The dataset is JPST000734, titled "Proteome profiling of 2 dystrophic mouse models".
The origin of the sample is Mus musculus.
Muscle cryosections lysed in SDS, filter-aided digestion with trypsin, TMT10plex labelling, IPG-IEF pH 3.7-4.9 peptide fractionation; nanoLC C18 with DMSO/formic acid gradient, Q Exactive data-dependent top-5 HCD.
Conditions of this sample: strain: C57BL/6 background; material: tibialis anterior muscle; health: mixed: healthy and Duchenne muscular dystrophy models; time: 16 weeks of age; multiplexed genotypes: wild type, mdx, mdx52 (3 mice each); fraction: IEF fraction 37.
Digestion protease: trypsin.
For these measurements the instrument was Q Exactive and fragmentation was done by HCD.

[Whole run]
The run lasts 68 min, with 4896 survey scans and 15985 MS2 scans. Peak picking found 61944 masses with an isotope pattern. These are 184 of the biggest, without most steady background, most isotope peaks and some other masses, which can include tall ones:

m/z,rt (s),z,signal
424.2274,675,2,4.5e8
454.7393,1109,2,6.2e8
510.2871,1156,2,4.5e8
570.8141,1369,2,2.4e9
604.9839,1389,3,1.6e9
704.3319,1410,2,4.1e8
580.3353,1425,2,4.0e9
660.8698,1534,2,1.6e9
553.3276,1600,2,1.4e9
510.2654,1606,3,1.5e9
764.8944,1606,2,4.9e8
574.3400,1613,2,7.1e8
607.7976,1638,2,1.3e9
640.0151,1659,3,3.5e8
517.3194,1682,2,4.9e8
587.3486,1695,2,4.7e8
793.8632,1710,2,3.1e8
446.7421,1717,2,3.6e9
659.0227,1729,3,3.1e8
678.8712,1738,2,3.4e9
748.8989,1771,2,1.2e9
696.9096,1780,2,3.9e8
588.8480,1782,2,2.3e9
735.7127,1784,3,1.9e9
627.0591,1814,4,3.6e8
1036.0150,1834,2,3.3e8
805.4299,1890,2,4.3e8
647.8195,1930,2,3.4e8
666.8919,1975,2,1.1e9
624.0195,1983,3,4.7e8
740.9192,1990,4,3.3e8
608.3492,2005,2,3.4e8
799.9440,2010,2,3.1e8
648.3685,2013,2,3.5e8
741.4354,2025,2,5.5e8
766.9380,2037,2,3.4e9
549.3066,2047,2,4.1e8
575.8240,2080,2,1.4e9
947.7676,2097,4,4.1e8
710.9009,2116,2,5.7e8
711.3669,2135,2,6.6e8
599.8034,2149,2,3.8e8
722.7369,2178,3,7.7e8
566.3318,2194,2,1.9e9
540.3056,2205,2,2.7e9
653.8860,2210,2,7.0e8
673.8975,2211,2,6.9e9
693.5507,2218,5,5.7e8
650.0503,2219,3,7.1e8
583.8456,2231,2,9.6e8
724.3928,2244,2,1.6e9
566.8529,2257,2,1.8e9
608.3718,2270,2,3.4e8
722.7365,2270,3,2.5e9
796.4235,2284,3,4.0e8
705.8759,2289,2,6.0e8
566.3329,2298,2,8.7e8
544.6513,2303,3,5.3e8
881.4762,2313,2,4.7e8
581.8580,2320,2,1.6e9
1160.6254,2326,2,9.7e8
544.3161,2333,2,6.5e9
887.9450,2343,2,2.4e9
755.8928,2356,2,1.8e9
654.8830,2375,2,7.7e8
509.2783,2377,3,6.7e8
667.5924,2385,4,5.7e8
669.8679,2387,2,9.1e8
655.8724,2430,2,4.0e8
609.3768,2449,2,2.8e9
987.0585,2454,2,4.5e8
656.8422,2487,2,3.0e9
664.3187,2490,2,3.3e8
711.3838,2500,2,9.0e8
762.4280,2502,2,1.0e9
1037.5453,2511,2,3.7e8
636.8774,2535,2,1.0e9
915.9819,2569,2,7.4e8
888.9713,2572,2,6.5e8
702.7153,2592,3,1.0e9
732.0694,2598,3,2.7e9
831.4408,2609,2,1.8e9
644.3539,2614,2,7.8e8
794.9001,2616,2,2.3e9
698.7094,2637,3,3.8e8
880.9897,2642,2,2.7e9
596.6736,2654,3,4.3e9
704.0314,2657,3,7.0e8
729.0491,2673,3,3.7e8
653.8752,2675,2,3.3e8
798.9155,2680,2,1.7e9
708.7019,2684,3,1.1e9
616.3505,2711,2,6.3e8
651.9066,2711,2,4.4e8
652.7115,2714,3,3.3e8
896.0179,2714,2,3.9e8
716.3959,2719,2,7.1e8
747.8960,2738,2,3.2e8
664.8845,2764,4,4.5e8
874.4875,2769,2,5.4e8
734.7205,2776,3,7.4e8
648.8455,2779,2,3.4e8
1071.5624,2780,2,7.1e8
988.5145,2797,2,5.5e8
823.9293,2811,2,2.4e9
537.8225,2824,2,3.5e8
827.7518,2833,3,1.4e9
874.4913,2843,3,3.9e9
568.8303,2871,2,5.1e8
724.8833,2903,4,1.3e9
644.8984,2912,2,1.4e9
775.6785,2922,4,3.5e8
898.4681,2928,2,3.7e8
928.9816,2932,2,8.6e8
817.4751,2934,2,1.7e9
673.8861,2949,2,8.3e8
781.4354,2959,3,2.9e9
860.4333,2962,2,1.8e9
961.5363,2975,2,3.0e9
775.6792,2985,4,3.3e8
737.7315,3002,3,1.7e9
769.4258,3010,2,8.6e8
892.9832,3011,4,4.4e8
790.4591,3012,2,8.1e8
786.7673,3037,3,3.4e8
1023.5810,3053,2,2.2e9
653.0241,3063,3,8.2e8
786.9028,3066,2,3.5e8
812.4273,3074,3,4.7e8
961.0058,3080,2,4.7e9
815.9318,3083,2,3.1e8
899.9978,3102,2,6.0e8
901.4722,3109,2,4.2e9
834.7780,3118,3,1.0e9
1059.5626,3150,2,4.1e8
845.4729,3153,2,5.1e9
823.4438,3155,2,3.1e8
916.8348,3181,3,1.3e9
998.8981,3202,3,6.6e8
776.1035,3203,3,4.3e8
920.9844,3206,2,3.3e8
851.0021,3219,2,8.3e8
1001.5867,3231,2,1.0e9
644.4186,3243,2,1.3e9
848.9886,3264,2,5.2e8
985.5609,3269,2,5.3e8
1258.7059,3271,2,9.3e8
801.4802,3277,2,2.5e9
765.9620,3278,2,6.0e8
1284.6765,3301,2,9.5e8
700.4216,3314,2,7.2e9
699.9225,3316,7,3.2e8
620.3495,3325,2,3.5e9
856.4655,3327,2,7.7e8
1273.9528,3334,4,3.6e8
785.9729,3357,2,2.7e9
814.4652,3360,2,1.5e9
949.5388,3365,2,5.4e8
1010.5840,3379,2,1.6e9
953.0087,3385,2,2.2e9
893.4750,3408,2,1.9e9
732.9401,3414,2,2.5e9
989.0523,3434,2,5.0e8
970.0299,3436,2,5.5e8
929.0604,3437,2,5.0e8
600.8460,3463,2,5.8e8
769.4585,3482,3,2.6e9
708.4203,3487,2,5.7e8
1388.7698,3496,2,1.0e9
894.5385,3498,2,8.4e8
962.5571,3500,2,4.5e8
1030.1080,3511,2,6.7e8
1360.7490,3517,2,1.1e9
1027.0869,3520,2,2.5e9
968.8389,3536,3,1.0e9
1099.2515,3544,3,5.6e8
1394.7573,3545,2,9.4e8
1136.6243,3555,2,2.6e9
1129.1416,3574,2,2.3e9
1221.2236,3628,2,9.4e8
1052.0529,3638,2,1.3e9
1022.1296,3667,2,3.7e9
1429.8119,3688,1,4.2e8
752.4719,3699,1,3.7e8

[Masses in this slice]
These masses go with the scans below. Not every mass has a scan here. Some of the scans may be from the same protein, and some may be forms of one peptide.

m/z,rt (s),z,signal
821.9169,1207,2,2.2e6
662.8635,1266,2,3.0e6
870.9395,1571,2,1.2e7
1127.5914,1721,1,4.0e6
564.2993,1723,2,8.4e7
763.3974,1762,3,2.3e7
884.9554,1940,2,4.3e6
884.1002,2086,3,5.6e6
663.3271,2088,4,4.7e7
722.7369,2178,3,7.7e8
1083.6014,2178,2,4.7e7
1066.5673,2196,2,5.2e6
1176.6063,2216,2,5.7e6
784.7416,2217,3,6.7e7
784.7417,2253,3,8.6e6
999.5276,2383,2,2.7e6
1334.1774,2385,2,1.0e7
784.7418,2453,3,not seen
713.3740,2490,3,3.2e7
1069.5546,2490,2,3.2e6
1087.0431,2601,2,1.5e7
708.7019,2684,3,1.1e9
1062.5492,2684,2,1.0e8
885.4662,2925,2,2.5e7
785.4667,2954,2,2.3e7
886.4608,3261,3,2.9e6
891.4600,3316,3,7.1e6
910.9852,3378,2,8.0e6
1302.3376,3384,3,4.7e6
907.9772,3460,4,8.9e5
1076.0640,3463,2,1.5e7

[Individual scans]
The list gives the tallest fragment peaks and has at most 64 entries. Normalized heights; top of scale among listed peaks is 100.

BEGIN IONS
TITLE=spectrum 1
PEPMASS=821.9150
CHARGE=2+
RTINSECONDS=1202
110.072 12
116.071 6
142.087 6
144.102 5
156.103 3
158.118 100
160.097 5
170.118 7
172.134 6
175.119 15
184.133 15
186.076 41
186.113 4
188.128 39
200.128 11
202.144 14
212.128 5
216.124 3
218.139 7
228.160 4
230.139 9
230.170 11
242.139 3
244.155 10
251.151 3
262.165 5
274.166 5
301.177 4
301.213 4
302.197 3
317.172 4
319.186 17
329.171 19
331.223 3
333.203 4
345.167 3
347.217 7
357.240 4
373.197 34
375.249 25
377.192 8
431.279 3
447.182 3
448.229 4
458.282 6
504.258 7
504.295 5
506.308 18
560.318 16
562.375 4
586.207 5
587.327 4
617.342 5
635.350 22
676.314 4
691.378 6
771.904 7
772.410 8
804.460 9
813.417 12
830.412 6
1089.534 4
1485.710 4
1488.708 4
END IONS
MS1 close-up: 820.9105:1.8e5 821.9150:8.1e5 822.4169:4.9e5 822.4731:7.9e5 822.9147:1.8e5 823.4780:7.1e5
Leading candidate: [TMT6plex]-K[Succinyl]EQDTSAHLER (0.40)
Fragment ions: 110.072 is imm. H; 175.119 is y1; 230.170 is tag ion; 458.282 is b1; 587.327 is b2; 813.417 is y7; 830.412 is b4; 1089.534 is b7

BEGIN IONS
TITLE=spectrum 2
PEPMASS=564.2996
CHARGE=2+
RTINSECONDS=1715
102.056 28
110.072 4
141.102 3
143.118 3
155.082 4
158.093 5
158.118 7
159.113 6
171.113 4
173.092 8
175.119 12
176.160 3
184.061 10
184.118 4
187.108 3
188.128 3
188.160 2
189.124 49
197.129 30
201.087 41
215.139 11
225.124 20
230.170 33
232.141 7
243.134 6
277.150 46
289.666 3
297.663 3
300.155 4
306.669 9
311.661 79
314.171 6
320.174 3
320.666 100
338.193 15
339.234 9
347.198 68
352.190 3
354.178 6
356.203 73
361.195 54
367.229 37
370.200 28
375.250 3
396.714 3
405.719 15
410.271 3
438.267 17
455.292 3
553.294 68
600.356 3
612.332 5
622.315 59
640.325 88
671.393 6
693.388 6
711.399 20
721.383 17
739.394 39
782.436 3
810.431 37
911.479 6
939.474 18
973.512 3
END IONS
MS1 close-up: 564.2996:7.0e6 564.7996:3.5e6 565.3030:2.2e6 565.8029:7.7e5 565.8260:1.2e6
Leading candidate: [TMT6plex]-HADSVAELG (0.99)
Fragment ions: 102.056 is imm. E; 110.072 is imm. H; 159.113 is int SV-CO; 171.113 is y2-H2O; 173.092 is int AE-CO; 187.108 is int SV; 189.124 is y2; 201.087 is int AE; 215.139 is int EL-CO; 225.124 is int EL-H2O; 230.170 is tag ion; 243.134 is int EL; 300.155 is y3-H2O; 311.661 is b4-H2O++; 314.171 is int AEL; 320.666 is b4++; 339.234 is a1; 361.195 is b5-H2O++; 367.229 is b1; 370.200 is b5++; 396.714 is b6-H2O++; 405.719 is b6++; 410.271 is a2; 438.267 is b2; 553.294 is b3; 612.332 is a4; 622.315 is b4-H2O; 640.325 is b4; 711.399 is a5; 721.383 is b5-H2O; 739.394 is b5; 782.436 is a6; 810.431 is b6; 911.479 is a7; 939.474 is b7

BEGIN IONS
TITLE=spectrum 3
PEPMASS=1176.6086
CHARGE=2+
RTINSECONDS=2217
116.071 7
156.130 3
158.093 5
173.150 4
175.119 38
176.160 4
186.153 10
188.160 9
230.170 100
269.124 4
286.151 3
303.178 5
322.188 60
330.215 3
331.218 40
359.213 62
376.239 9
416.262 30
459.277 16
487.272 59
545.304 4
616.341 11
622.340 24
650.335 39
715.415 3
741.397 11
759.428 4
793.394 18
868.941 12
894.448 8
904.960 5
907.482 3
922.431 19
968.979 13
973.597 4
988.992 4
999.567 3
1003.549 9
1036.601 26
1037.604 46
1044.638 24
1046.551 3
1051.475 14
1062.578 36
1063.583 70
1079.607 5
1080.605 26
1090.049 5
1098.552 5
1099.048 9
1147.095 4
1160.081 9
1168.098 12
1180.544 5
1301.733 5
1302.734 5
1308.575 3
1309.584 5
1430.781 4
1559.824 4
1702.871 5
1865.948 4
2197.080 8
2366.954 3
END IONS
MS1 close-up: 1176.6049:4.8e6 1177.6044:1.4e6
Leading candidate: [TMT6plex]-EQYE[Methyl]EEQEAK[TMT6plex]AELQR (0.90)
Fragment ions: 158.093 is y1-NH3; 175.119 is y1; 230.170 is tag ion; 286.151 is y2-NH3; 303.178 is y2; 331.218 is a1; 359.213 is b1; 416.262 is y3; 459.277 is a2; 487.272 is b2; 545.304 is y4; 616.341 is y5; 622.340 is a3; 650.335 is b3; 793.394 is b4; 868.941 is b10++; 922.431 is b5; 968.979 is b12++; 973.597 is y6; 988.992 is y14-NH3++; 1044.638 is y7; 1051.475 is b6; 1168.098 is precursor-NH3++; 1301.733 is y9; 1302.734 is y9 isotope; 1308.575 is b8; 1309.584 is b8 isotope; 1430.781 is y10; 1559.824 is y11; 1702.871 is y12; 1865.948 is y13

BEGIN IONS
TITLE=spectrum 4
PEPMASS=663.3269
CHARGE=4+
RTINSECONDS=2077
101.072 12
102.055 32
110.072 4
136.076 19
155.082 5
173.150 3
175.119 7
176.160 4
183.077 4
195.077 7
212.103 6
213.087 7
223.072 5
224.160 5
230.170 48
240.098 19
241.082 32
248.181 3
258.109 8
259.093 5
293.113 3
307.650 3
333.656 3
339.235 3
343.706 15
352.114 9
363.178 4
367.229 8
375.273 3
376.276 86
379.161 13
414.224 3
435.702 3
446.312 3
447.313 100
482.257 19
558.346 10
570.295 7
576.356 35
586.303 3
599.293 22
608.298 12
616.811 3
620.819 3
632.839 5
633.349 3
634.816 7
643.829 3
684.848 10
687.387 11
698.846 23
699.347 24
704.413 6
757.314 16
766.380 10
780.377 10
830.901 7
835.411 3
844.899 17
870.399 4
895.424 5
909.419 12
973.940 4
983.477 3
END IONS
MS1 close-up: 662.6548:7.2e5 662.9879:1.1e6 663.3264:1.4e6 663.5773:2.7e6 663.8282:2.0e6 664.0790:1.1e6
Leading candidate: [TMT6plex]-HDC[Carbamidomethyl]DLLREQYEEEQEAK[TMT6plex] (0.99)
Fragment ions: 101.072 is imm. Q; 102.055 is imm. E; 110.072 is imm. H; 136.076 is imm. Y; 224.160 is y2++; 230.170 is tag ion; 240.098 is int EQ-H2O; 241.082 is int EE-H2O; 258.109 is int EQ; 259.093 is int EE; 293.113 is int YE; 339.235 is a1; 343.706 is y4-H2O++; 367.229 is b1; 376.276 is y1; 379.161 is b4++; 435.702 is b5++; 447.313 is y2; 482.257 is b2; 558.346 is y3-H2O; 570.295 is b7++; 576.356 is y3; 634.816 is b8++; 687.387 is y4-NH3; 698.846 is b9++; 699.347 is b9++ isotope; 704.413 is y4; 757.314 is b4; 780.377 is b10++; 844.899 is b11++; 870.399 is b5; 909.419 is b12++; 973.940 is b13++; 983.477 is b6

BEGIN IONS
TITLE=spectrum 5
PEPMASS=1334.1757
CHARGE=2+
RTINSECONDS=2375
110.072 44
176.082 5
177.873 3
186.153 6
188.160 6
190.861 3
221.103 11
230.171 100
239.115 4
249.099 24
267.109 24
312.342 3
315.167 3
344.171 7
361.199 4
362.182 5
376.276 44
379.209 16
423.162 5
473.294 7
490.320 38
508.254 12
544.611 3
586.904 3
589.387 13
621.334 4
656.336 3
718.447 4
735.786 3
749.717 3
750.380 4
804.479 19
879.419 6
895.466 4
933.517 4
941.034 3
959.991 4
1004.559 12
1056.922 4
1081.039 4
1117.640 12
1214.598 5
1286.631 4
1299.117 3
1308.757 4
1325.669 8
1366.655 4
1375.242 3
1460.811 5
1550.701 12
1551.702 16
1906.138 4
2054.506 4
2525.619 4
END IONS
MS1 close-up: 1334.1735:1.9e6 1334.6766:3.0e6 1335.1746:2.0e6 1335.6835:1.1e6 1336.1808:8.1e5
Leading candidate: IQHELEEAEERADIAESQVNK[TMT6plex] (0.50) or LQHELEEAEERADIAESQVNK[TMT6plex] (0.50)
Fragment ions (best match): 110.072 is imm. H; 230.171 is tag ion; 239.115 is int HE-CO; 249.099 is int HE-H2O; 267.109 is int HE; 315.167 is int SQV; 361.199 is b3-H2O; 362.182 is b3-NH3; 376.276 is y1; 379.209 is b3; 473.294 is y2-NH3; 490.320 is y2; 508.254 is b4; 589.387 is y3; 621.334 is b5; 750.380 is b6; 804.479 is y5; 879.419 is b7; 933.517 is y6; 1004.559 is y7; 1117.640 is y8; 1325.669 is precursor-NH3++; 1550.701 is b13; 1551.702 is b13 isotope

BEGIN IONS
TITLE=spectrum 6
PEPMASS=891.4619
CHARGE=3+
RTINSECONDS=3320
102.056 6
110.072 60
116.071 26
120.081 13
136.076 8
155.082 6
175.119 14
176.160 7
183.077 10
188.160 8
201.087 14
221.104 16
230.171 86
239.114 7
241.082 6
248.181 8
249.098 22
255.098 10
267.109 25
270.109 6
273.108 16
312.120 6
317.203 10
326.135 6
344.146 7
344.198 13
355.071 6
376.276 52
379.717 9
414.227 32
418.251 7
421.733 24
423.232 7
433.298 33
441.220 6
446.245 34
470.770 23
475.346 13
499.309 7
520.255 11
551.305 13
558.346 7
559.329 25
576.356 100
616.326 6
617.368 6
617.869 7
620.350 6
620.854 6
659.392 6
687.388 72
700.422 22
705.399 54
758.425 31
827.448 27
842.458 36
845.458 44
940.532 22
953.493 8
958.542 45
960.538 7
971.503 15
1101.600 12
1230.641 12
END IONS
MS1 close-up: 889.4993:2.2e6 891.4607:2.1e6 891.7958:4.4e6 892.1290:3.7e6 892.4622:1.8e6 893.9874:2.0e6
Leading candidate: [TMT6plex]-SELQASLE[Methyl]EAEASLEHEE[Methyl]GK[TMT6plex] (0.90)
Fragment ions: 102.056 is imm. E; 110.072 is imm. H; 183.077 is int EA-H2O; 201.087 is int EA; 230.171 is tag ion; 239.114 is int EH-CO; 249.098 is int EH-H2O; 255.098 is int E[Methyl]E-H2O; 267.109 is int EH; 273.108 is int E[Methyl]E; 317.203 is b1; 326.135 is int E[Methyl]EA-H2O; 344.146 is int E[Methyl]EA; 344.198 is y4-H2O++; 376.276 is y1; 418.251 is a2; 421.733 is y5++; 433.298 is y2; 446.245 is b2; 558.346 is y3-H2O; 559.329 is b3; 576.356 is y3; 659.392 is a4; 687.388 is b4; 705.399 is y4; 758.425 is b5; 827.448 is b6-H2O; 842.458 is y5; 845.458 is b6; 940.532 is b7-H2O; 953.493 is y6-H2O; 958.542 is b7; 971.503 is y6; 1101.600 is b8; 1230.641 is b9

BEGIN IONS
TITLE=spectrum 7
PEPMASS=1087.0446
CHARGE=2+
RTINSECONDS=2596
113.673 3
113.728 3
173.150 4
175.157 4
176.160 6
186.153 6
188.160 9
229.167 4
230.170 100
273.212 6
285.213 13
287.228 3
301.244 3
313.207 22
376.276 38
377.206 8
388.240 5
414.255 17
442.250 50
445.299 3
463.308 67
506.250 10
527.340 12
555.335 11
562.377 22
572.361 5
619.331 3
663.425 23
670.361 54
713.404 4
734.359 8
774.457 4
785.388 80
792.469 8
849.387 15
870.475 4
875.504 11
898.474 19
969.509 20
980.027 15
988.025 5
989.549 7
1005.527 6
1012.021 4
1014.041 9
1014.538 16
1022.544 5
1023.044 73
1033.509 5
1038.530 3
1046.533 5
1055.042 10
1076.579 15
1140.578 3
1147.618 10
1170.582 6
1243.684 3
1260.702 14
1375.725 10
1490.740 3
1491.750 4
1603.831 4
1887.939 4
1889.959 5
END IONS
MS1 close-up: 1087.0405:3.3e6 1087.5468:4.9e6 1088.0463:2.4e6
Leading candidate: [TMT6plex]-M[Oxidation]EIDDLASNM[Oxidation]ETVSK[TMT6plex] (0.99)
Fragment ions: 230.170 is tag ion; 376.276 is y1; 377.206 is b1; 442.250 is b2-CH4SO; 445.299 is y2-H2O; 463.308 is y2; 506.250 is b2; 555.335 is b3-CH4SO; 562.377 is y3; 619.331 is b3; 663.425 is y4; 670.361 is b4-CH4SO; 734.359 is b4; 774.457 is y5-H2O; 785.388 is b5-CH4SO; 792.469 is y5; 849.387 is b5; 875.504 is y6-CH4SO; 898.474 is b6-CH4SO; 969.509 is b7-CH4SO; 989.549 is y7-CH4SO; 1033.509 is b7; 1055.042 is precursor-CH4SO++; 1076.579 is y8-CH4SO; 1140.578 is y8; 1147.618 is y9-CH4SO; 1170.582 is b9-CH4SO; 1260.702 is y10-CH4SO; 1375.725 is y11-CH4SO; 1603.831 is y13-CH4SO

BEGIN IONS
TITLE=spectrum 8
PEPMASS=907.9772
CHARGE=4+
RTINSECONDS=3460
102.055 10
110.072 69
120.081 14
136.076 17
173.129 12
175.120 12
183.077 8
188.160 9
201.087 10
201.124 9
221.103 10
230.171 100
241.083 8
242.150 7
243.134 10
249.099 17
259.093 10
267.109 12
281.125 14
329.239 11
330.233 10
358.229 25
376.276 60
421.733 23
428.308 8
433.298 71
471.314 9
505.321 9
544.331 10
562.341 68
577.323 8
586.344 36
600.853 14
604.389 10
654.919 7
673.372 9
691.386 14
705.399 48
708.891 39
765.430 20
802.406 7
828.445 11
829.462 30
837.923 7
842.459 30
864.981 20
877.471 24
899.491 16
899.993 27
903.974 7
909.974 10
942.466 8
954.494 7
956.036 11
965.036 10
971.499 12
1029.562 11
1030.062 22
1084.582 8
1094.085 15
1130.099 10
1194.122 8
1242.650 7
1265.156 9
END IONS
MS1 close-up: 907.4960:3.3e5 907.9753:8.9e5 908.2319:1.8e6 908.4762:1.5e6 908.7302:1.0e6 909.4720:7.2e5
Compared with scan 6, the neutral mass is about 956.52 Da heavier. The peaks in common include that scan's y1, y2, y4, y5, y5++ and y6.
Leading candidate: [TMT6plex]-QIDQEK[TMT6plex]SELQASLEEAEASLEHE[Methyl]EGK[TMT6plex] (0.75) or [TMT6plex]-QIDQEK[TMT6plex]SELQASLEEAEASLE[Methyl]HEEGK[TMT6plex] (0.05)
Fragment ions (best match): 102.055 is imm. E; 110.072 is imm. H; 173.129 is int SL-CO; 183.077 is int EA-H2O; 201.087 is int EA; 201.124 is int SL; 230.171 is tag ion; 241.083 is int EE-H2O; 242.150 is int LQ; 243.134 is int EL; 249.099 is int EH-H2O; 259.093 is int EE; 267.109 is int EH; 281.125 is int HE[Methyl]; 330.233 is a1; 358.229 is b1; 376.276 is y1; 421.733 is y5++; 433.298 is y2; 471.314 is b2; 544.331 is y3-H2O; 562.341 is y3; 586.344 is b3; 600.853 is b6++; 705.399 is y4; 708.891 is b8++; 765.430 is b9++; 829.462 is b10++; 842.459 is y5; 864.981 is b11++; 899.491 is b12-H2O++; 899.993 is b12-NH3++; 942.466 is y15-NH3++; 956.036 is b13-H2O++; 965.036 is b13++; 971.499 is y6; 1029.562 is b14++; 1030.062 is b14++ isotope; 1084.582 is y7; 1094.085 is b15++; 1194.122 is b17++; 1242.650 is y9

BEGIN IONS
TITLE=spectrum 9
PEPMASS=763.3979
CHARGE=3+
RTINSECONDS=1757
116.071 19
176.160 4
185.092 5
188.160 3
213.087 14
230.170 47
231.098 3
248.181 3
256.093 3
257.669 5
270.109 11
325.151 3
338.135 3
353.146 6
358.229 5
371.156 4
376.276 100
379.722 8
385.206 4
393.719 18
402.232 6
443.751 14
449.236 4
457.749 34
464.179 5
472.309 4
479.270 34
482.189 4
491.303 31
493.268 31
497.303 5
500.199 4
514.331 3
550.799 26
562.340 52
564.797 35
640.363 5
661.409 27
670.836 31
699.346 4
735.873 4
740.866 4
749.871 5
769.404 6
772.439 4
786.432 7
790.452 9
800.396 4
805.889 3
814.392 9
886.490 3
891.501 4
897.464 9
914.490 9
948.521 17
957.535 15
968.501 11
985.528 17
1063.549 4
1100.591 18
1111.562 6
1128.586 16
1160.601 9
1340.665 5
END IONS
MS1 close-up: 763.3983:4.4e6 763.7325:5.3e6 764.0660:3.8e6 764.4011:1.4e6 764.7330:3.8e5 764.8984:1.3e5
Leading candidate: [TMT6plex]-QRE[Methyl]EQAE[Methyl]PDGTEVADK[TMT6plex] (0.80) or [TMT6plex]-QREE[Methyl]QAE[Methyl]PDGTEVADK[TMT6plex] (0.10)
Fragment ions (best match): 185.092 is int PD-CO; 213.087 is int PD; 230.170 is tag ion; 231.098 is int TE; 257.669 is b2++; 270.109 is int PDG; 358.229 is b1; 371.156 is int PDGT; 376.276 is y1; 385.206 is b4-NH3++; 393.719 is b4++; 449.236 is b5-NH3++; 457.749 is b5++; 491.303 is y2; 493.268 is b6++; 497.303 is b2-NH3; 500.199 is int PDGTE; 514.331 is b2; 562.340 is y3; 564.797 is b7++; 640.363 is b3-NH3; 661.409 is y4; 670.836 is b9++; 699.346 is b10++; 740.866 is b11-H2O++; 749.871 is b11++; 769.404 is b4-NH3; 772.439 is y5-H2O; 786.432 is b4; 790.452 is y5; 814.392 is b12++; 886.490 is a5; 891.501 is y6; 897.464 is b5-NH3; 914.490 is b5; 948.521 is y7; 957.535 is a6; 968.501 is b6-NH3; 985.528 is b6; 1063.549 is y8; 1100.591 is a7; 1111.562 is b7-NH3; 1128.586 is b7; 1160.601 is y9; 1340.665 is b9

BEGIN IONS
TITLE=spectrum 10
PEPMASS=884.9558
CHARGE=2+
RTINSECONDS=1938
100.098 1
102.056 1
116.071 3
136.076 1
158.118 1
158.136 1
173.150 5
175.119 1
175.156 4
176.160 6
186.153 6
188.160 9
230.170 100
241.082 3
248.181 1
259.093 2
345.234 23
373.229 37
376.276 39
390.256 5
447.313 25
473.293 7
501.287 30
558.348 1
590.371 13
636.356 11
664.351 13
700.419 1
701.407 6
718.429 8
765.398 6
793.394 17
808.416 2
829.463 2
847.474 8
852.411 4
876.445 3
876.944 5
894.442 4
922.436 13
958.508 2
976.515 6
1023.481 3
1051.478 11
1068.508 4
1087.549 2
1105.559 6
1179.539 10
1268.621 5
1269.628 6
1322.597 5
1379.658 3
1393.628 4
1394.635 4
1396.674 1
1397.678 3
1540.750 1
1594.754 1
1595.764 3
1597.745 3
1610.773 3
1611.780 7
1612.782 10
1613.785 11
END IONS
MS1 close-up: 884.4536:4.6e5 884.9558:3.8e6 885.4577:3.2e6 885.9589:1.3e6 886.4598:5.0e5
Relative to scan 3, this peptide measures about 583.31 Da lighter. Recurring here: that scan's b4, b5 and b6. Moved by the same mass: scan 3's y9 to 718.429 (y4 here), y10 to 847.474 (y5 here), y11 to 976.515 (y6 here).
Leading candidate: [TMT6plex]-E[Methyl]QYEEEQE[Methyl]AK[TMT6plex] (0.90)
Fragment ions: 102.056 is imm. E; 136.076 is imm. Y; 230.170 is tag ion; 241.082 is int EE-H2O; 259.093 is int EE; 345.234 is a1; 373.229 is b1; 376.276 is y1; 447.313 is y2; 473.293 is a2; 501.287 is b2; 590.371 is y3; 636.356 is a3; 664.351 is b3; 700.419 is y4-H2O; 701.407 is y4-NH3; 718.429 is y4; 765.398 is a4; 793.394 is b4; 829.463 is y5-H2O; 847.474 is y5; 876.445 is precursor-NH3++; 876.944 is precursor-NH3++ isotope; 894.442 is a5; 922.436 is b5; 958.508 is y6-H2O; 976.515 is y6; 1023.481 is a6; 1051.478 is b6; 1087.549 is y7-H2O; 1105.559 is y7; 1179.539 is b7; 1268.621 is y8; 1269.628 is y8 isotope; 1322.597 is b8; 1379.658 is y9-NH3; 1393.628 is b9; 1394.635 is b9 isotope; 1396.674 is y9

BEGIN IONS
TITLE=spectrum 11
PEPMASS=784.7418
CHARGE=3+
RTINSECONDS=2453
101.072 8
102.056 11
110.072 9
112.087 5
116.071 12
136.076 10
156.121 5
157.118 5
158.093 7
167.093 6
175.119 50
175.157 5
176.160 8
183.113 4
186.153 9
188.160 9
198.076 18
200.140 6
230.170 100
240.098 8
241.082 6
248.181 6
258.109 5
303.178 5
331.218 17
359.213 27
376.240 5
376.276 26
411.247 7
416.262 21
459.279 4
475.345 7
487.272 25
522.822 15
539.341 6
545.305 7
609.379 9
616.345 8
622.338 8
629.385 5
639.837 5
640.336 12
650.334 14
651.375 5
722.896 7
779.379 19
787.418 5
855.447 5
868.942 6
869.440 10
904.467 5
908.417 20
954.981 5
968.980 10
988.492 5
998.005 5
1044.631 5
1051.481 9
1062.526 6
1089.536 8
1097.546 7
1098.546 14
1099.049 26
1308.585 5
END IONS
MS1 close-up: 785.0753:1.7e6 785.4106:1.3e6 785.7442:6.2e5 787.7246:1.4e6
Same neutral mass as scan 3, in a different charge state, but 4 min later. A modification may sit on another residue here, which would move the fragments between the two sites. The peaks in common include scan 3's b10++, b12++, y1, y2, y3, y4, y5 and y7.
Leading candidate: [TMT6plex]-EQYEEE[Methyl]QEAK[TMT6plex]AELQR (0.85)
Fragment ions: 101.072 is imm. Q; 102.056 is imm. E; 112.087 is imm. R-NH3; 136.076 is imm. Y; 158.093 is y1-NH3; 175.119 is y1; 230.170 is tag ion; 240.098 is int QE-H2O; 258.109 is int QE; 303.178 is y2; 331.218 is a1; 359.213 is b1; 416.262 is y3; 459.279 is a2; 487.272 is b2; 522.822 is y7++; 545.305 is y4; 616.345 is y5; 622.338 is a3; 629.385 is int EAK[TMT6plex]A; 650.334 is b3; 651.375 is y9++; 722.896 is y10++; 779.379 is b4; 787.418 is y11++; 868.942 is b10++; 869.440 is b10++ isotope; 904.467 is b11++; 908.417 is b5; 968.980 is b12++; 988.492 is y14-H2O++; 1044.631 is y7; 1051.481 is b6; 1308.585 is b8

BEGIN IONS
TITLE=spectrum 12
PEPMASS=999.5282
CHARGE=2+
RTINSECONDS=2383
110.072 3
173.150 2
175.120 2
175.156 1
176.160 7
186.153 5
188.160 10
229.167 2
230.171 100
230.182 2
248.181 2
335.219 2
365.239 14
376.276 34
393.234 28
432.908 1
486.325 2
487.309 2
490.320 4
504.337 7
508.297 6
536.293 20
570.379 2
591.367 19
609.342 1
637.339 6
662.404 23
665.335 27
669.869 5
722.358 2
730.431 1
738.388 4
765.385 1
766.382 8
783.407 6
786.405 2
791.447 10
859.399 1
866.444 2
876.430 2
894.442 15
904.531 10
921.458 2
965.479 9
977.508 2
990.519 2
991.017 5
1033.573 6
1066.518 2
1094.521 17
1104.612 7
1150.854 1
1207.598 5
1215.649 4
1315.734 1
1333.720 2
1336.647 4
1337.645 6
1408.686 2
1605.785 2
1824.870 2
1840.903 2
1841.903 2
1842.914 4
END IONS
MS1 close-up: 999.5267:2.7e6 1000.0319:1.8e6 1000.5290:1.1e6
Leading candidate: [TMT6plex]-YE[Methyl]ETQAELEASQK[TMT6plex] (0.90)
Fragment ions: 230.171 is tag ion; 365.239 is a1; 376.276 is y1; 393.234 is b1; 486.325 is y2-H2O; 487.309 is y2-NH3; 504.337 is y2; 508.297 is a2; 536.293 is b2; 591.367 is y3; 637.339 is a3; 662.404 is y4; 665.335 is b3; 738.388 is a4; 766.382 is b4; 791.447 is y5; 866.444 is a5; 876.430 is b5-H2O; 894.442 is b5; 904.531 is y6; 965.479 is b6; 990.519 is precursor-H2O++; 991.017 is precursor-NH3++; 1033.573 is y7; 1094.521 is b7; 1104.612 is y8; 1207.598 is b8; 1215.649 is y9-NH3; 1333.720 is y10; 1336.647 is b9; 1337.645 is b9 isotope

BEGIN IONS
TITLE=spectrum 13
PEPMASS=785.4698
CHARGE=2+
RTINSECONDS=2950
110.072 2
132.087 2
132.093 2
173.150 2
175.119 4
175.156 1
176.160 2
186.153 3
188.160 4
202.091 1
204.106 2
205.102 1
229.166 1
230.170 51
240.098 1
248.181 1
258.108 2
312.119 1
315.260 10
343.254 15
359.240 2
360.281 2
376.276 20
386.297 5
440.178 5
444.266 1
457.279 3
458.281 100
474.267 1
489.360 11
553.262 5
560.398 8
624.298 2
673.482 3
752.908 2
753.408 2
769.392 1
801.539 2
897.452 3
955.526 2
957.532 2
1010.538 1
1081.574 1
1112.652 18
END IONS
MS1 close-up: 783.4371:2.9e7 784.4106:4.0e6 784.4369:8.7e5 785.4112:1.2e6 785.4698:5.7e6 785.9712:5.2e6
Leading candidate: [TMT6plex]-LDE[Dehydrated]AEQLALK[TMT6plex] (0.30) or [TMT6plex]-LDE[Dehydrated]AEQIALK[TMT6plex] (0.30) or [TMT6plex]-LDEAE[Dehydrated]QLALK[TMT6plex] (0.30)
Fragment ions (best match): 230.170 is tag ion; 240.098 is int EQ-H2O; 258.108 is int EQ; 312.119 is int E[Dehydrated]AE; 315.260 is a1; 343.254 is b1; 376.276 is y1; 440.178 is int E[Dehydrated]AEQ; 457.279 is y6-NH3++; 458.281 is b2; 489.360 is y2; 560.398 is y3; 673.482 is y4; 769.392 is b5; 801.539 is y5; 897.452 is b6; 1010.538 is b7; 1081.574 is b8; 1112.652 is y8

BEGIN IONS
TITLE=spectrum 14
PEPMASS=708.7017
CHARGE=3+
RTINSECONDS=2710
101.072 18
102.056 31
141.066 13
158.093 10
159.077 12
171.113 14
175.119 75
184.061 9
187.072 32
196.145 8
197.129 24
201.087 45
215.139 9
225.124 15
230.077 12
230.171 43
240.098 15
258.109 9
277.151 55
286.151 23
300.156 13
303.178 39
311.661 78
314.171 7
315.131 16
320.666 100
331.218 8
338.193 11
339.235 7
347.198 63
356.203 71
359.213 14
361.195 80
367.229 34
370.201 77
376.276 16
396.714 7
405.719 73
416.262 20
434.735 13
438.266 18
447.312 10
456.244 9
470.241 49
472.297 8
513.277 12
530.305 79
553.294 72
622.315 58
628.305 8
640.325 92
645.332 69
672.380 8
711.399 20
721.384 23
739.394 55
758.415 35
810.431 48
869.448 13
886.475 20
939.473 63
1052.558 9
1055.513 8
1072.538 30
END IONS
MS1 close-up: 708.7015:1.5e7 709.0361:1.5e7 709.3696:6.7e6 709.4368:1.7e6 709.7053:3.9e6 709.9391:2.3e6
Against scan 2, this peptide measures about 996.50 Da heavier. The peaks in common include that scan's b3, b4, b4++, b5, b5++, b6, b6++ and b7.
Leading candidate: [TMT6plex]-HADSVAELGEQIDNLQR (0.99)
Fragment ions: 101.072 is imm. Q; 102.056 is imm. E; 158.093 is y1-NH3; 159.077 is int AD-CO; 171.113 is int VA; 175.119 is y1; 187.072 is int AD; 201.087 is int AE; 230.077 is int DN; 230.171 is tag ion; 240.098 is int EQ-H2O; 258.109 is int EQ; 277.151 is b3++; 286.151 is y2-NH3; 300.156 is int VAE; 303.178 is y2; 311.661 is b4-H2O++; 314.171 is int AEL; 315.131 is int GEQ; 320.666 is b4++; 339.235 is a1; 361.195 is b5-H2O++; 367.229 is b1; 370.201 is b5++; 396.714 is b6-H2O++; 405.719 is b6++; 416.262 is y3; 434.735 is y7-H2O++; 438.266 is b2; 456.244 is int IDNL; 470.241 is b7++; 513.277 is y4-NH3; 530.305 is y4; 553.294 is b3; 622.315 is b4-H2O; 628.305 is y5-NH3; 640.325 is b4; 645.332 is y5; 711.399 is a5; 721.384 is b5-H2O; 739.394 is b5; 758.415 is y6; 810.431 is b6; 869.448 is y7-NH3; 886.475 is y7; 939.473 is b7; 1052.558 is b8; 1055.513 is y9-NH3; 1072.538 is y9

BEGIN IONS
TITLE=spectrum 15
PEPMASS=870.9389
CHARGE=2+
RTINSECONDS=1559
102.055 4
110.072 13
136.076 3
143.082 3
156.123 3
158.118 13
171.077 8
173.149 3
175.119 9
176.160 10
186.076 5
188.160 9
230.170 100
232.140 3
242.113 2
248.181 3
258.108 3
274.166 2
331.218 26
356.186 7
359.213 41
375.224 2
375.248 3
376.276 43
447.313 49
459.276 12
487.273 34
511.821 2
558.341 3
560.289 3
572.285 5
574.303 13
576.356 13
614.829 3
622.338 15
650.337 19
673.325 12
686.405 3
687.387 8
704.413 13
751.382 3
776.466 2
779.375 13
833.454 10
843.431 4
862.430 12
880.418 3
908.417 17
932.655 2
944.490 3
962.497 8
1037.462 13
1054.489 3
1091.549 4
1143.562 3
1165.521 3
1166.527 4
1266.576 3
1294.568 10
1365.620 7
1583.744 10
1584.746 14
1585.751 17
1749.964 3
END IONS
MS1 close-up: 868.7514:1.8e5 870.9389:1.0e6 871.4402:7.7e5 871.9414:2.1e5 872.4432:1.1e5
Against scan 10, this peptide measures about 28.03 Da lighter. Recurring here: that scan's y1 and y2. Moved by the same mass: that scan's b8 to 1294.568.
Leading candidate: [TMT6plex]-EQYEEEQEAK[TMT6plex] (0.99)
Fragment ions: 102.055 is imm. E; 136.076 is imm. Y; 230.170 is tag ion; 258.108 is int EQ; 331.218 is a1; 359.213 is b1; 376.276 is y1; 447.313 is y2; 459.276 is a2; 487.273 is b2; 558.341 is y3-H2O; 576.356 is y3; 622.338 is a3; 650.337 is b3; 686.405 is y4-H2O; 687.387 is y4-NH3; 704.413 is y4; 751.382 is a4; 779.375 is b4; 833.454 is y5; 862.430 is precursor-NH3++; 908.417 is b5; 944.490 is y6-H2O; 962.497 is y6; 1037.462 is b6; 1091.549 is y7; 1165.521 is b7; 1166.527 is b7 isotope; 1266.576 is a8; 1294.568 is b8

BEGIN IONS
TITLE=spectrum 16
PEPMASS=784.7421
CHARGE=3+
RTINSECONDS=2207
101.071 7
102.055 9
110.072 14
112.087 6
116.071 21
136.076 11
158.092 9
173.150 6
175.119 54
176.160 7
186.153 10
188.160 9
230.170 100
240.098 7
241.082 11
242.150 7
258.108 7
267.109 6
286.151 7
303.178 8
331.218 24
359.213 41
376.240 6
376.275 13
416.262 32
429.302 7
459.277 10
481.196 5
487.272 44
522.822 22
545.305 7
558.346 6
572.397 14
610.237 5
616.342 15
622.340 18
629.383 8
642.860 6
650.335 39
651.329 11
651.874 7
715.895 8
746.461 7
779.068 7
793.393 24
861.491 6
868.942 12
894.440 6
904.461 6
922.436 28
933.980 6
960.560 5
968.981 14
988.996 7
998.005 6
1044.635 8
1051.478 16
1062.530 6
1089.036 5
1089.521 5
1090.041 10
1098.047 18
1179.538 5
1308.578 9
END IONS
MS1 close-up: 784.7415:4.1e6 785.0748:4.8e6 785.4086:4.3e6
The same precursor as scan 11, but 4 min earlier. A modification may sit on another residue here, which would move the fragments between the two sites. Recurring here: that scan's b12++, y1, y2, y3, y4, y5, y7 and y7++.
Leading candidate: [TMT6plex]-EQYE[Methyl]EEQEAK[TMT6plex]AELQR (0.90)
Fragment ions: 101.071 is imm. Q; 102.055 is imm. E; 112.087 is imm. R-NH3; 136.076 is imm. Y; 158.092 is y1-NH3; 175.119 is y1; 230.170 is tag ion; 240.098 is int EQ-H2O; 242.150 is int LQ; 258.108 is int EQ; 286.151 is y2-NH3; 303.178 is y2; 331.218 is a1; 359.213 is b1; 416.262 is y3; 429.302 is int AK[TMT6plex]; 459.277 is a2; 487.272 is b2; 522.822 is y7++; 545.305 is y4; 558.346 is int EAK[TMT6plex]; 616.342 is y5; 622.340 is a3; 629.383 is int EAK[TMT6plex]A; 642.860 is y9-NH3++; 650.335 is b3; 715.895 is y10++; 779.068 is precursor-NH3+++; 793.393 is b4; 868.942 is b10++; 894.440 is a5; 904.461 is b11++; 922.436 is b5; 968.981 is b12++; 988.996 is y14-NH3++; 1044.635 is y7; 1051.478 is b6; 1179.538 is b7; 1308.578 is b8

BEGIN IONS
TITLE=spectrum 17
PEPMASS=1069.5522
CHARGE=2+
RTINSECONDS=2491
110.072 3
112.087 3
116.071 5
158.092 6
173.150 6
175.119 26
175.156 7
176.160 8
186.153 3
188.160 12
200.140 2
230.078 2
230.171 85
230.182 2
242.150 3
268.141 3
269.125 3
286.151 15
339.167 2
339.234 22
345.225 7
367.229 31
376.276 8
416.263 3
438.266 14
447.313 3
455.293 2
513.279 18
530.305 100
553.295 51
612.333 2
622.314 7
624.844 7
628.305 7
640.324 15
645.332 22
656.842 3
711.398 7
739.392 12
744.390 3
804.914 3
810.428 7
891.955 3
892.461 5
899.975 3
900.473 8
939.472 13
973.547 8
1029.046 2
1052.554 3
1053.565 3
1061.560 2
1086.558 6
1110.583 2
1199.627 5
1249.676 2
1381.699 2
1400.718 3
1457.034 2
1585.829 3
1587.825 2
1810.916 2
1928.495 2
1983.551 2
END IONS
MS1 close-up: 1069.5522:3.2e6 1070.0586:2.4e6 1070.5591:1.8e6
Against scan 14, this peptide measures about 14.01 Da heavier. The peaks in common include that scan's b5, b6, b7, b8, y1, y3, y4 and y5. Moved by the same mass: that scan's y9 to 1086.558.
Leading candidate: [TMT6plex]-HADSVAELGE[Methyl]QIDNLQR (0.85)
Fragment ions: 110.072 is imm. H; 112.087 is imm. R-NH3; 158.092 is y1-NH3; 175.119 is y1; 230.078 is int DN; 230.171 is tag ion; 242.150 is int QI; 286.151 is y2-NH3; 339.234 is a1; 367.229 is b1; 416.263 is y3; 438.266 is b2; 513.279 is y4-NH3; 530.305 is y4; 553.295 is b3; 612.333 is a4; 622.314 is b4-H2O; 628.305 is y5-NH3; 640.324 is b4; 645.332 is y5; 711.398 is a5; 739.392 is b5; 804.914 is b13++; 810.428 is b6; 939.472 is b7; 1052.554 is b8; 1053.565 is b8 isotope; 1086.558 is y9; 1199.627 is y10; 1381.699 is y12-H2O; 1585.829 is y14

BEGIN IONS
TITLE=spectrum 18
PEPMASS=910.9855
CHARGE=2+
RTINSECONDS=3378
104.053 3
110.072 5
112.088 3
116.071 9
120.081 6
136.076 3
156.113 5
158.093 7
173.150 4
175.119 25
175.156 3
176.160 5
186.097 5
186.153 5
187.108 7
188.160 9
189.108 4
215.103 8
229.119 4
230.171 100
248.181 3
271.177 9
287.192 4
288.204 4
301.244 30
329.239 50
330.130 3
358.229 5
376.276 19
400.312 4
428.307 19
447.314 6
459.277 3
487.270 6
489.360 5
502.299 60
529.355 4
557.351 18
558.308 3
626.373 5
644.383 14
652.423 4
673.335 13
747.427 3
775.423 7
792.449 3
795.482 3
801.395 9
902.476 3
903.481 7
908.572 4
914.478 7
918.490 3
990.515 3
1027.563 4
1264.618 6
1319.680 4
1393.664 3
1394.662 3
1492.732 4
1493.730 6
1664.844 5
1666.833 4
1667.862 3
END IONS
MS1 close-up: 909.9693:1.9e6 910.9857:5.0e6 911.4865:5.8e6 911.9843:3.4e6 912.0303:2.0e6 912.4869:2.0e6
Leading candidate: [TMT6plex]-VVESMQSTLDAE[Methyl]IR (0.90)
Fragment ions: 104.053 is imm. M; 112.088 is imm. R-NH3; 158.093 is y1-NH3; 175.119 is y1; 187.108 is int AE[Methyl]-CO; 215.103 is int AE[Methyl]; 229.119 is int VE; 230.171 is tag ion; 271.177 is y2-NH3; 288.204 is y2; 301.244 is a1; 329.239 is b1; 330.130 is int DAE[Methyl]; 400.312 is a2; 428.307 is b2; 502.299 is y4; 529.355 is a3; 557.351 is b3; 626.373 is b4-H2O; 644.383 is b4; 747.427 is a5; 775.423 is b5; 902.476 is precursor-NH3++; 903.481 is b6; 918.490 is y8; 990.515 is b7; 1264.618 is y11; 1319.680 is b10; 1393.664 is y12; 1394.662 is y12 isotope; 1492.732 is y13; 1493.730 is y13 isotope

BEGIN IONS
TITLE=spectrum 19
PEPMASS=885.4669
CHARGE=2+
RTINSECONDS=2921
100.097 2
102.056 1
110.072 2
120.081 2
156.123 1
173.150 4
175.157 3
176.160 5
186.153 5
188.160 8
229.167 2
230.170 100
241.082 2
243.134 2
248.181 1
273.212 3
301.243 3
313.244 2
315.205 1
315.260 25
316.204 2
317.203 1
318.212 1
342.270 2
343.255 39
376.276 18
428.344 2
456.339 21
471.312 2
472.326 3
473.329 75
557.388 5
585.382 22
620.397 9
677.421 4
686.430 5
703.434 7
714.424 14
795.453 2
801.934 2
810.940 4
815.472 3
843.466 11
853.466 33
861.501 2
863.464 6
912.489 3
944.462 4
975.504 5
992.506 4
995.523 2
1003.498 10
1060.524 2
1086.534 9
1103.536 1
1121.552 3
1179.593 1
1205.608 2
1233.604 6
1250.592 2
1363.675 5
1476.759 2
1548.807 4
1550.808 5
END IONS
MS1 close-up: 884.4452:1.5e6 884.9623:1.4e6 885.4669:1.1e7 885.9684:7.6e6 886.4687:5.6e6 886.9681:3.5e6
Leading candidate: [TMT6plex]-ILEEEC[Carbamidomethyl]M[Oxidation]FPK[TMT6plex] (0.99)
Fragment ions: 102.056 is imm. E; 120.081 is imm. F; 230.170 is tag ion; 243.134 is int LE; 315.260 is a1; 343.255 is b1; 376.276 is y1; 428.344 is a2; 456.339 is b2; 473.329 is y2; 557.388 is a3; 585.382 is b3; 620.397 is y3; 686.430 is a4; 703.434 is y4-CH4SO; 714.424 is b4; 815.472 is a5; 843.466 is b5; 853.466 is precursor-CH4SO++; 863.464 is y5-CH4SO; 975.504 is a6; 992.506 is y6-CH4SO; 1003.498 is b6; 1086.534 is b7-CH4SO; 1121.552 is y7-CH4SO; 1233.604 is b8-CH4SO; 1250.592 is y8-CH4SO; 1363.675 is y9-CH4SO

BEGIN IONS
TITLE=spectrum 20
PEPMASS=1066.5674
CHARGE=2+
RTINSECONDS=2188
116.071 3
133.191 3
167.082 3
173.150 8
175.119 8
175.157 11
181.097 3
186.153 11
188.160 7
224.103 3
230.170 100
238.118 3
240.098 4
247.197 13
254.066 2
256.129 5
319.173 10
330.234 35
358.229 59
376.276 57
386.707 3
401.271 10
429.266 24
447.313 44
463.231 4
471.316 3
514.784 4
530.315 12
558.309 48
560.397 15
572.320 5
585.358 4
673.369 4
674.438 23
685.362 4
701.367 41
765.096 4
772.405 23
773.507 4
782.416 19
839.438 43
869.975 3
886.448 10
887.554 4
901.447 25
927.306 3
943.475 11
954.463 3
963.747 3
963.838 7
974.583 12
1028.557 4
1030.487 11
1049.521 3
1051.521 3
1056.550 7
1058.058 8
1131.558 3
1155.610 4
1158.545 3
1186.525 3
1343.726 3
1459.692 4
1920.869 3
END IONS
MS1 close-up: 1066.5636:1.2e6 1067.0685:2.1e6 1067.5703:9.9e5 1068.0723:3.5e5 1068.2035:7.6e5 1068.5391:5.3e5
Leading candidate: [TMT6plex]-QAEE[Methyl]AEEQSNVNLAK[TMT6plex] (0.85)
Fragment ions: 230.170 is tag ion; 330.234 is a1; 358.229 is b1; 376.276 is y1; 401.271 is a2; 429.266 is b2; 447.313 is y2; 530.315 is a3; 558.309 is b3; 560.397 is y3; 673.369 is a4; 674.438 is y4; 701.367 is b4; 772.405 is b5; 773.507 is y5; 887.554 is y6; 901.447 is b6; 974.583 is y7; 1030.487 is b7; 1058.058 is precursor-NH3++; 1158.545 is b8

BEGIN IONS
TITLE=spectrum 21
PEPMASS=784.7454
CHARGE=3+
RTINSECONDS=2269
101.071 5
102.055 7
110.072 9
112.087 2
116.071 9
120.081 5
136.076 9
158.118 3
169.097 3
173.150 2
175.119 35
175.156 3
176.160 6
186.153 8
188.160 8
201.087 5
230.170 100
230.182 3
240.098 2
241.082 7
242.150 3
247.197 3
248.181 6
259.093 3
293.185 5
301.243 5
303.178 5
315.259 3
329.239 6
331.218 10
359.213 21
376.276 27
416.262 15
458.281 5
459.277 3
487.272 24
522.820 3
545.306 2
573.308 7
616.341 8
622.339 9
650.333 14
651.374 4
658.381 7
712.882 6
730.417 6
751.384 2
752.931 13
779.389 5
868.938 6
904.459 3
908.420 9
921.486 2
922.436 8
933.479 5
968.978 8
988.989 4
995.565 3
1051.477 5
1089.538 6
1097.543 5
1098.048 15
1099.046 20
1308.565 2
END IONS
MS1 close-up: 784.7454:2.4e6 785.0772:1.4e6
Leading candidate: [TMT6plex]-EQYEEE[Methyl]QEAK[TMT6plex]AELQR (0.40) or [TMT6plex]-EQYEE[Methyl]EQEAK[TMT6plex]AELQR (0.40) or [TMT6plex]-EQYE[Methyl]EEQEAK[TMT6plex]AELQR (0.05)
Fragment ions (best match): 101.071 is imm. Q; 102.055 is imm. E; 112.087 is imm. R-NH3; 136.076 is imm. Y; 175.119 is y1; 230.170 is tag ion; 303.178 is y2; 331.218 is a1; 359.213 is b1; 416.262 is y3; 459.277 is a2; 487.272 is b2; 522.820 is y7++; 545.306 is y4; 616.341 is y5; 622.339 is a3; 650.333 is b3; 651.374 is y9++; 868.938 is b10++; 904.459 is b11++; 908.420 is b5; 933.479 is y13++; 968.978 is b12++; 988.989 is y14-NH3++; 1051.477 is b6; 1089.538 is b14++; 1308.565 is b8

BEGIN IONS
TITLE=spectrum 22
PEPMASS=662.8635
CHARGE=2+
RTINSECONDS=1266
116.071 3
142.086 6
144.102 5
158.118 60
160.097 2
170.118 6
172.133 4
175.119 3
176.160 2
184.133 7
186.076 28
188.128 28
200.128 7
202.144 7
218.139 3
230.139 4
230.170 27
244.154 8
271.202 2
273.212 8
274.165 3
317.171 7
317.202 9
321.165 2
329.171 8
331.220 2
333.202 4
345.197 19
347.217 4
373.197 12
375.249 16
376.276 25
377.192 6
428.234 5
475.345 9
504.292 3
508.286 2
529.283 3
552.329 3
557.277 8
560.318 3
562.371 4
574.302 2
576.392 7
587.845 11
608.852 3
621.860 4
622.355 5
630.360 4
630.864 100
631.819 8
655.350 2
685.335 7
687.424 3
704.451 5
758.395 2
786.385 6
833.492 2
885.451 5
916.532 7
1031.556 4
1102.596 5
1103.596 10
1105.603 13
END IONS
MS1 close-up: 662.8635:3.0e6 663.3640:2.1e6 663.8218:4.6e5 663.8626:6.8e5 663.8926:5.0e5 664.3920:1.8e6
Leading candidate: [TMT6plex]-N[Deamidated]M[Oxidation]EQTVK[TMT6plex] (0.90)
Fragment ions: 230.170 is tag ion; 317.202 is a1; 345.197 is b1; 376.276 is y1; 428.234 is b2-CH4SO; 475.345 is y2; 557.277 is b3-CH4SO; 576.392 is y3; 630.864 is precursor-CH4SO++; 685.335 is b4-CH4SO; 687.424 is y4-NH3; 704.451 is y4; 786.385 is b5-CH4SO; 833.492 is y5; 885.451 is b6-CH4SO; 916.532 is y6-CH4SO

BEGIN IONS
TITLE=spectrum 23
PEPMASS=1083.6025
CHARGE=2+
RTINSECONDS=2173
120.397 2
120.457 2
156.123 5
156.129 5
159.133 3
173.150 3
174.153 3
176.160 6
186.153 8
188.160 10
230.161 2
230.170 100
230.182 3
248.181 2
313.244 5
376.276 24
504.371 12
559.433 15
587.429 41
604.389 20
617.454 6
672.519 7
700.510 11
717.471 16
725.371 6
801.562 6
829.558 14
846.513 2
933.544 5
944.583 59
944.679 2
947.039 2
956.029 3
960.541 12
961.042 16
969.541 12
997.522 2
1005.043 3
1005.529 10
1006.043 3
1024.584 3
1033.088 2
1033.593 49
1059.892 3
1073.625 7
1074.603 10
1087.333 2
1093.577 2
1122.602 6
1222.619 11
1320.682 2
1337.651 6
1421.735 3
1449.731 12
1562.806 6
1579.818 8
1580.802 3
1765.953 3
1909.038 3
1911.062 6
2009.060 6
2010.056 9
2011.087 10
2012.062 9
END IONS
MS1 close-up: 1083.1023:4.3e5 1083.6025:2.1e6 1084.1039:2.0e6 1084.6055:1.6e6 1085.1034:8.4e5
Leading candidate: [TMT6plex]-K[TMT6plex]LEDEC[Carbamidomethyl]SELK[Succinyl]K[TMT6plex] (0.90)
Fragment ions: 230.170 is tag ion; 376.276 is y1; 559.433 is a1; 587.429 is b1; 604.389 is y2; 672.519 is a2; 700.510 is b2; 717.471 is y3; 725.371 is b8++; 801.562 is a3; 829.558 is b3; 846.513 is y4; 933.544 is y5; 944.583 is b4; 1073.625 is b5; 1074.603 is precursor-H2O++; 1093.577 is y6; 1222.619 is y7; 1320.682 is b7; 1337.651 is y8; 1421.735 is a8; 1449.731 is b8; 1562.806 is b9

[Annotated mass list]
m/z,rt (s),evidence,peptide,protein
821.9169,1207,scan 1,[TMT6plex]-K[Succinyl]EQDTSAHLER (only a guess),"Myh4 (or a close relative), if the peptide is right"
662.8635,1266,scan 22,[TMT6plex]-N[Deamidated]M[Oxidation]EQTVK[TMT6plex],Myh4 (or a close relative)
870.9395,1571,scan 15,[TMT6plex]-EQYEEEQEAK[TMT6plex],Myh4 (or a close relative)
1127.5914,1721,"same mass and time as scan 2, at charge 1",[TMT6plex]-HADSVAELG,Myh4 (or a close relative)
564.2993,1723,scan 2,[TMT6plex]-HADSVAELG,Myh4 (or a close relative)
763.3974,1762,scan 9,[TMT6plex]-QRE[Methyl]EQAE[Methyl]PDGTEVADK[TMT6plex] (site uncertain),Myh4 (or a close relative)
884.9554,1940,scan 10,[TMT6plex]-E[Methyl]QYEEEQE[Methyl]AK[TMT6plex],Myh4 (or a close relative)
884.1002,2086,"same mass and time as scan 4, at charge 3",[TMT6plex]-HDC[Carbamidomethyl]DLLREQYEEEQEAK[TMT6plex],Myh4 (or a close relative)
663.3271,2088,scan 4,[TMT6plex]-HDC[Carbamidomethyl]DLLREQYEEEQEAK[TMT6plex],Myh4 (or a close relative)
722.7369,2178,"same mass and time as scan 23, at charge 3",[TMT6plex]-K[TMT6plex]LEDEC[Carbamidomethyl]SELK[Succinyl]K[TMT6plex],Myh4 (or a close relative)
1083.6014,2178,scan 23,[TMT6plex]-K[TMT6plex]LEDEC[Carbamidomethyl]SELK[Succinyl]K[TMT6plex],Myh4 (or a close relative)
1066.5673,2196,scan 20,[TMT6plex]-QAEE[Methyl]AEEQSNVNLAK[TMT6plex],Myh4 (or a close relative)
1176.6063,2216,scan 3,[TMT6plex]-EQYE[Methyl]EEQEAK[TMT6plex]AELQR,Myh4 (or a close relative)
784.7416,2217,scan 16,[TMT6plex]-EQYE[Methyl]EEQEAK[TMT6plex]AELQR,Myh4 (or a close relative)
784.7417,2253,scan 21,[TMT6plex]-EQYEEE[Methyl]QEAK[TMT6plex]AELQR (site uncertain),Myh4 (or a close relative)
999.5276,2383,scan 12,[TMT6plex]-YE[Methyl]ETQAELEASQK[TMT6plex],Myh4
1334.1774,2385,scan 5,IQHELEEAEERADIAESQVNK[TMT6plex] (I or L uncertain),Myh4 (or a close relative)
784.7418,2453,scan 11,[TMT6plex]-EQYEEE[Methyl]QEAK[TMT6plex]AELQR,Myh4 (or a close relative)
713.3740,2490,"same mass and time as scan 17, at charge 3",[TMT6plex]-HADSVAELGE[Methyl]QIDNLQR,Myh4 (or a close relative)
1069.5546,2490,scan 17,[TMT6plex]-HADSVAELGE[Methyl]QIDNLQR,Myh4 (or a close relative)
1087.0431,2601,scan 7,[TMT6plex]-M[Oxidation]EIDDLASNM[Oxidation]ETVSK[TMT6plex],Myh4
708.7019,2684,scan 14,[TMT6plex]-HADSVAELGEQIDNLQR,Myh4 (or a close relative)
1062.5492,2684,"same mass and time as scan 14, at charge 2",[TMT6plex]-HADSVAELGEQIDNLQR,Myh4 (or a close relative)
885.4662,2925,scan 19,[TMT6plex]-ILEEEC[Carbamidomethyl]M[Oxidation]FPK[TMT6plex],Myh4 (or a close relative)
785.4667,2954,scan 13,[TMT6plex]-LDE[Dehydrated]AEQLALK[TMT6plex] (site uncertain),Myh4 (or a close relative)
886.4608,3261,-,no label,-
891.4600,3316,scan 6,[TMT6plex]-SELQASLE[Methyl]EAEASLEHEE[Methyl]GK[TMT6plex],Myh4
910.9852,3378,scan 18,[TMT6plex]-VVESMQSTLDAE[Methyl]IR,Myh4 (or a close relative)
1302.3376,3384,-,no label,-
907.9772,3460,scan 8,[TMT6plex]-QIDQEK[TMT6plex]SELQASLEEAEASLEHE[Methyl]EGK[TMT6plex] (site uncertain),Myh4
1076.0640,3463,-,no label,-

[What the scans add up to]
- Scans 2, 3, 4, 5, 6, 7, 8, 9, 10, 11, 12, 13, 14, 15, 16, 17, 18, 19, 20, 21, 22 and 23: 17 peptides of Myosin-4 (Myh4, Q5SX39). These scans cover residues 371-386, 536-545, 946-956, 1200-1216, 1230-1244, 1342-1363, 1464-1476, 1536-1561, 1597-1610, 1789-1795, 1801-1810, 1885-1899 and 1903-1923 of its 1939 residues. 13 of the peptides could also come from a close relative. Scan 1 may belong here too.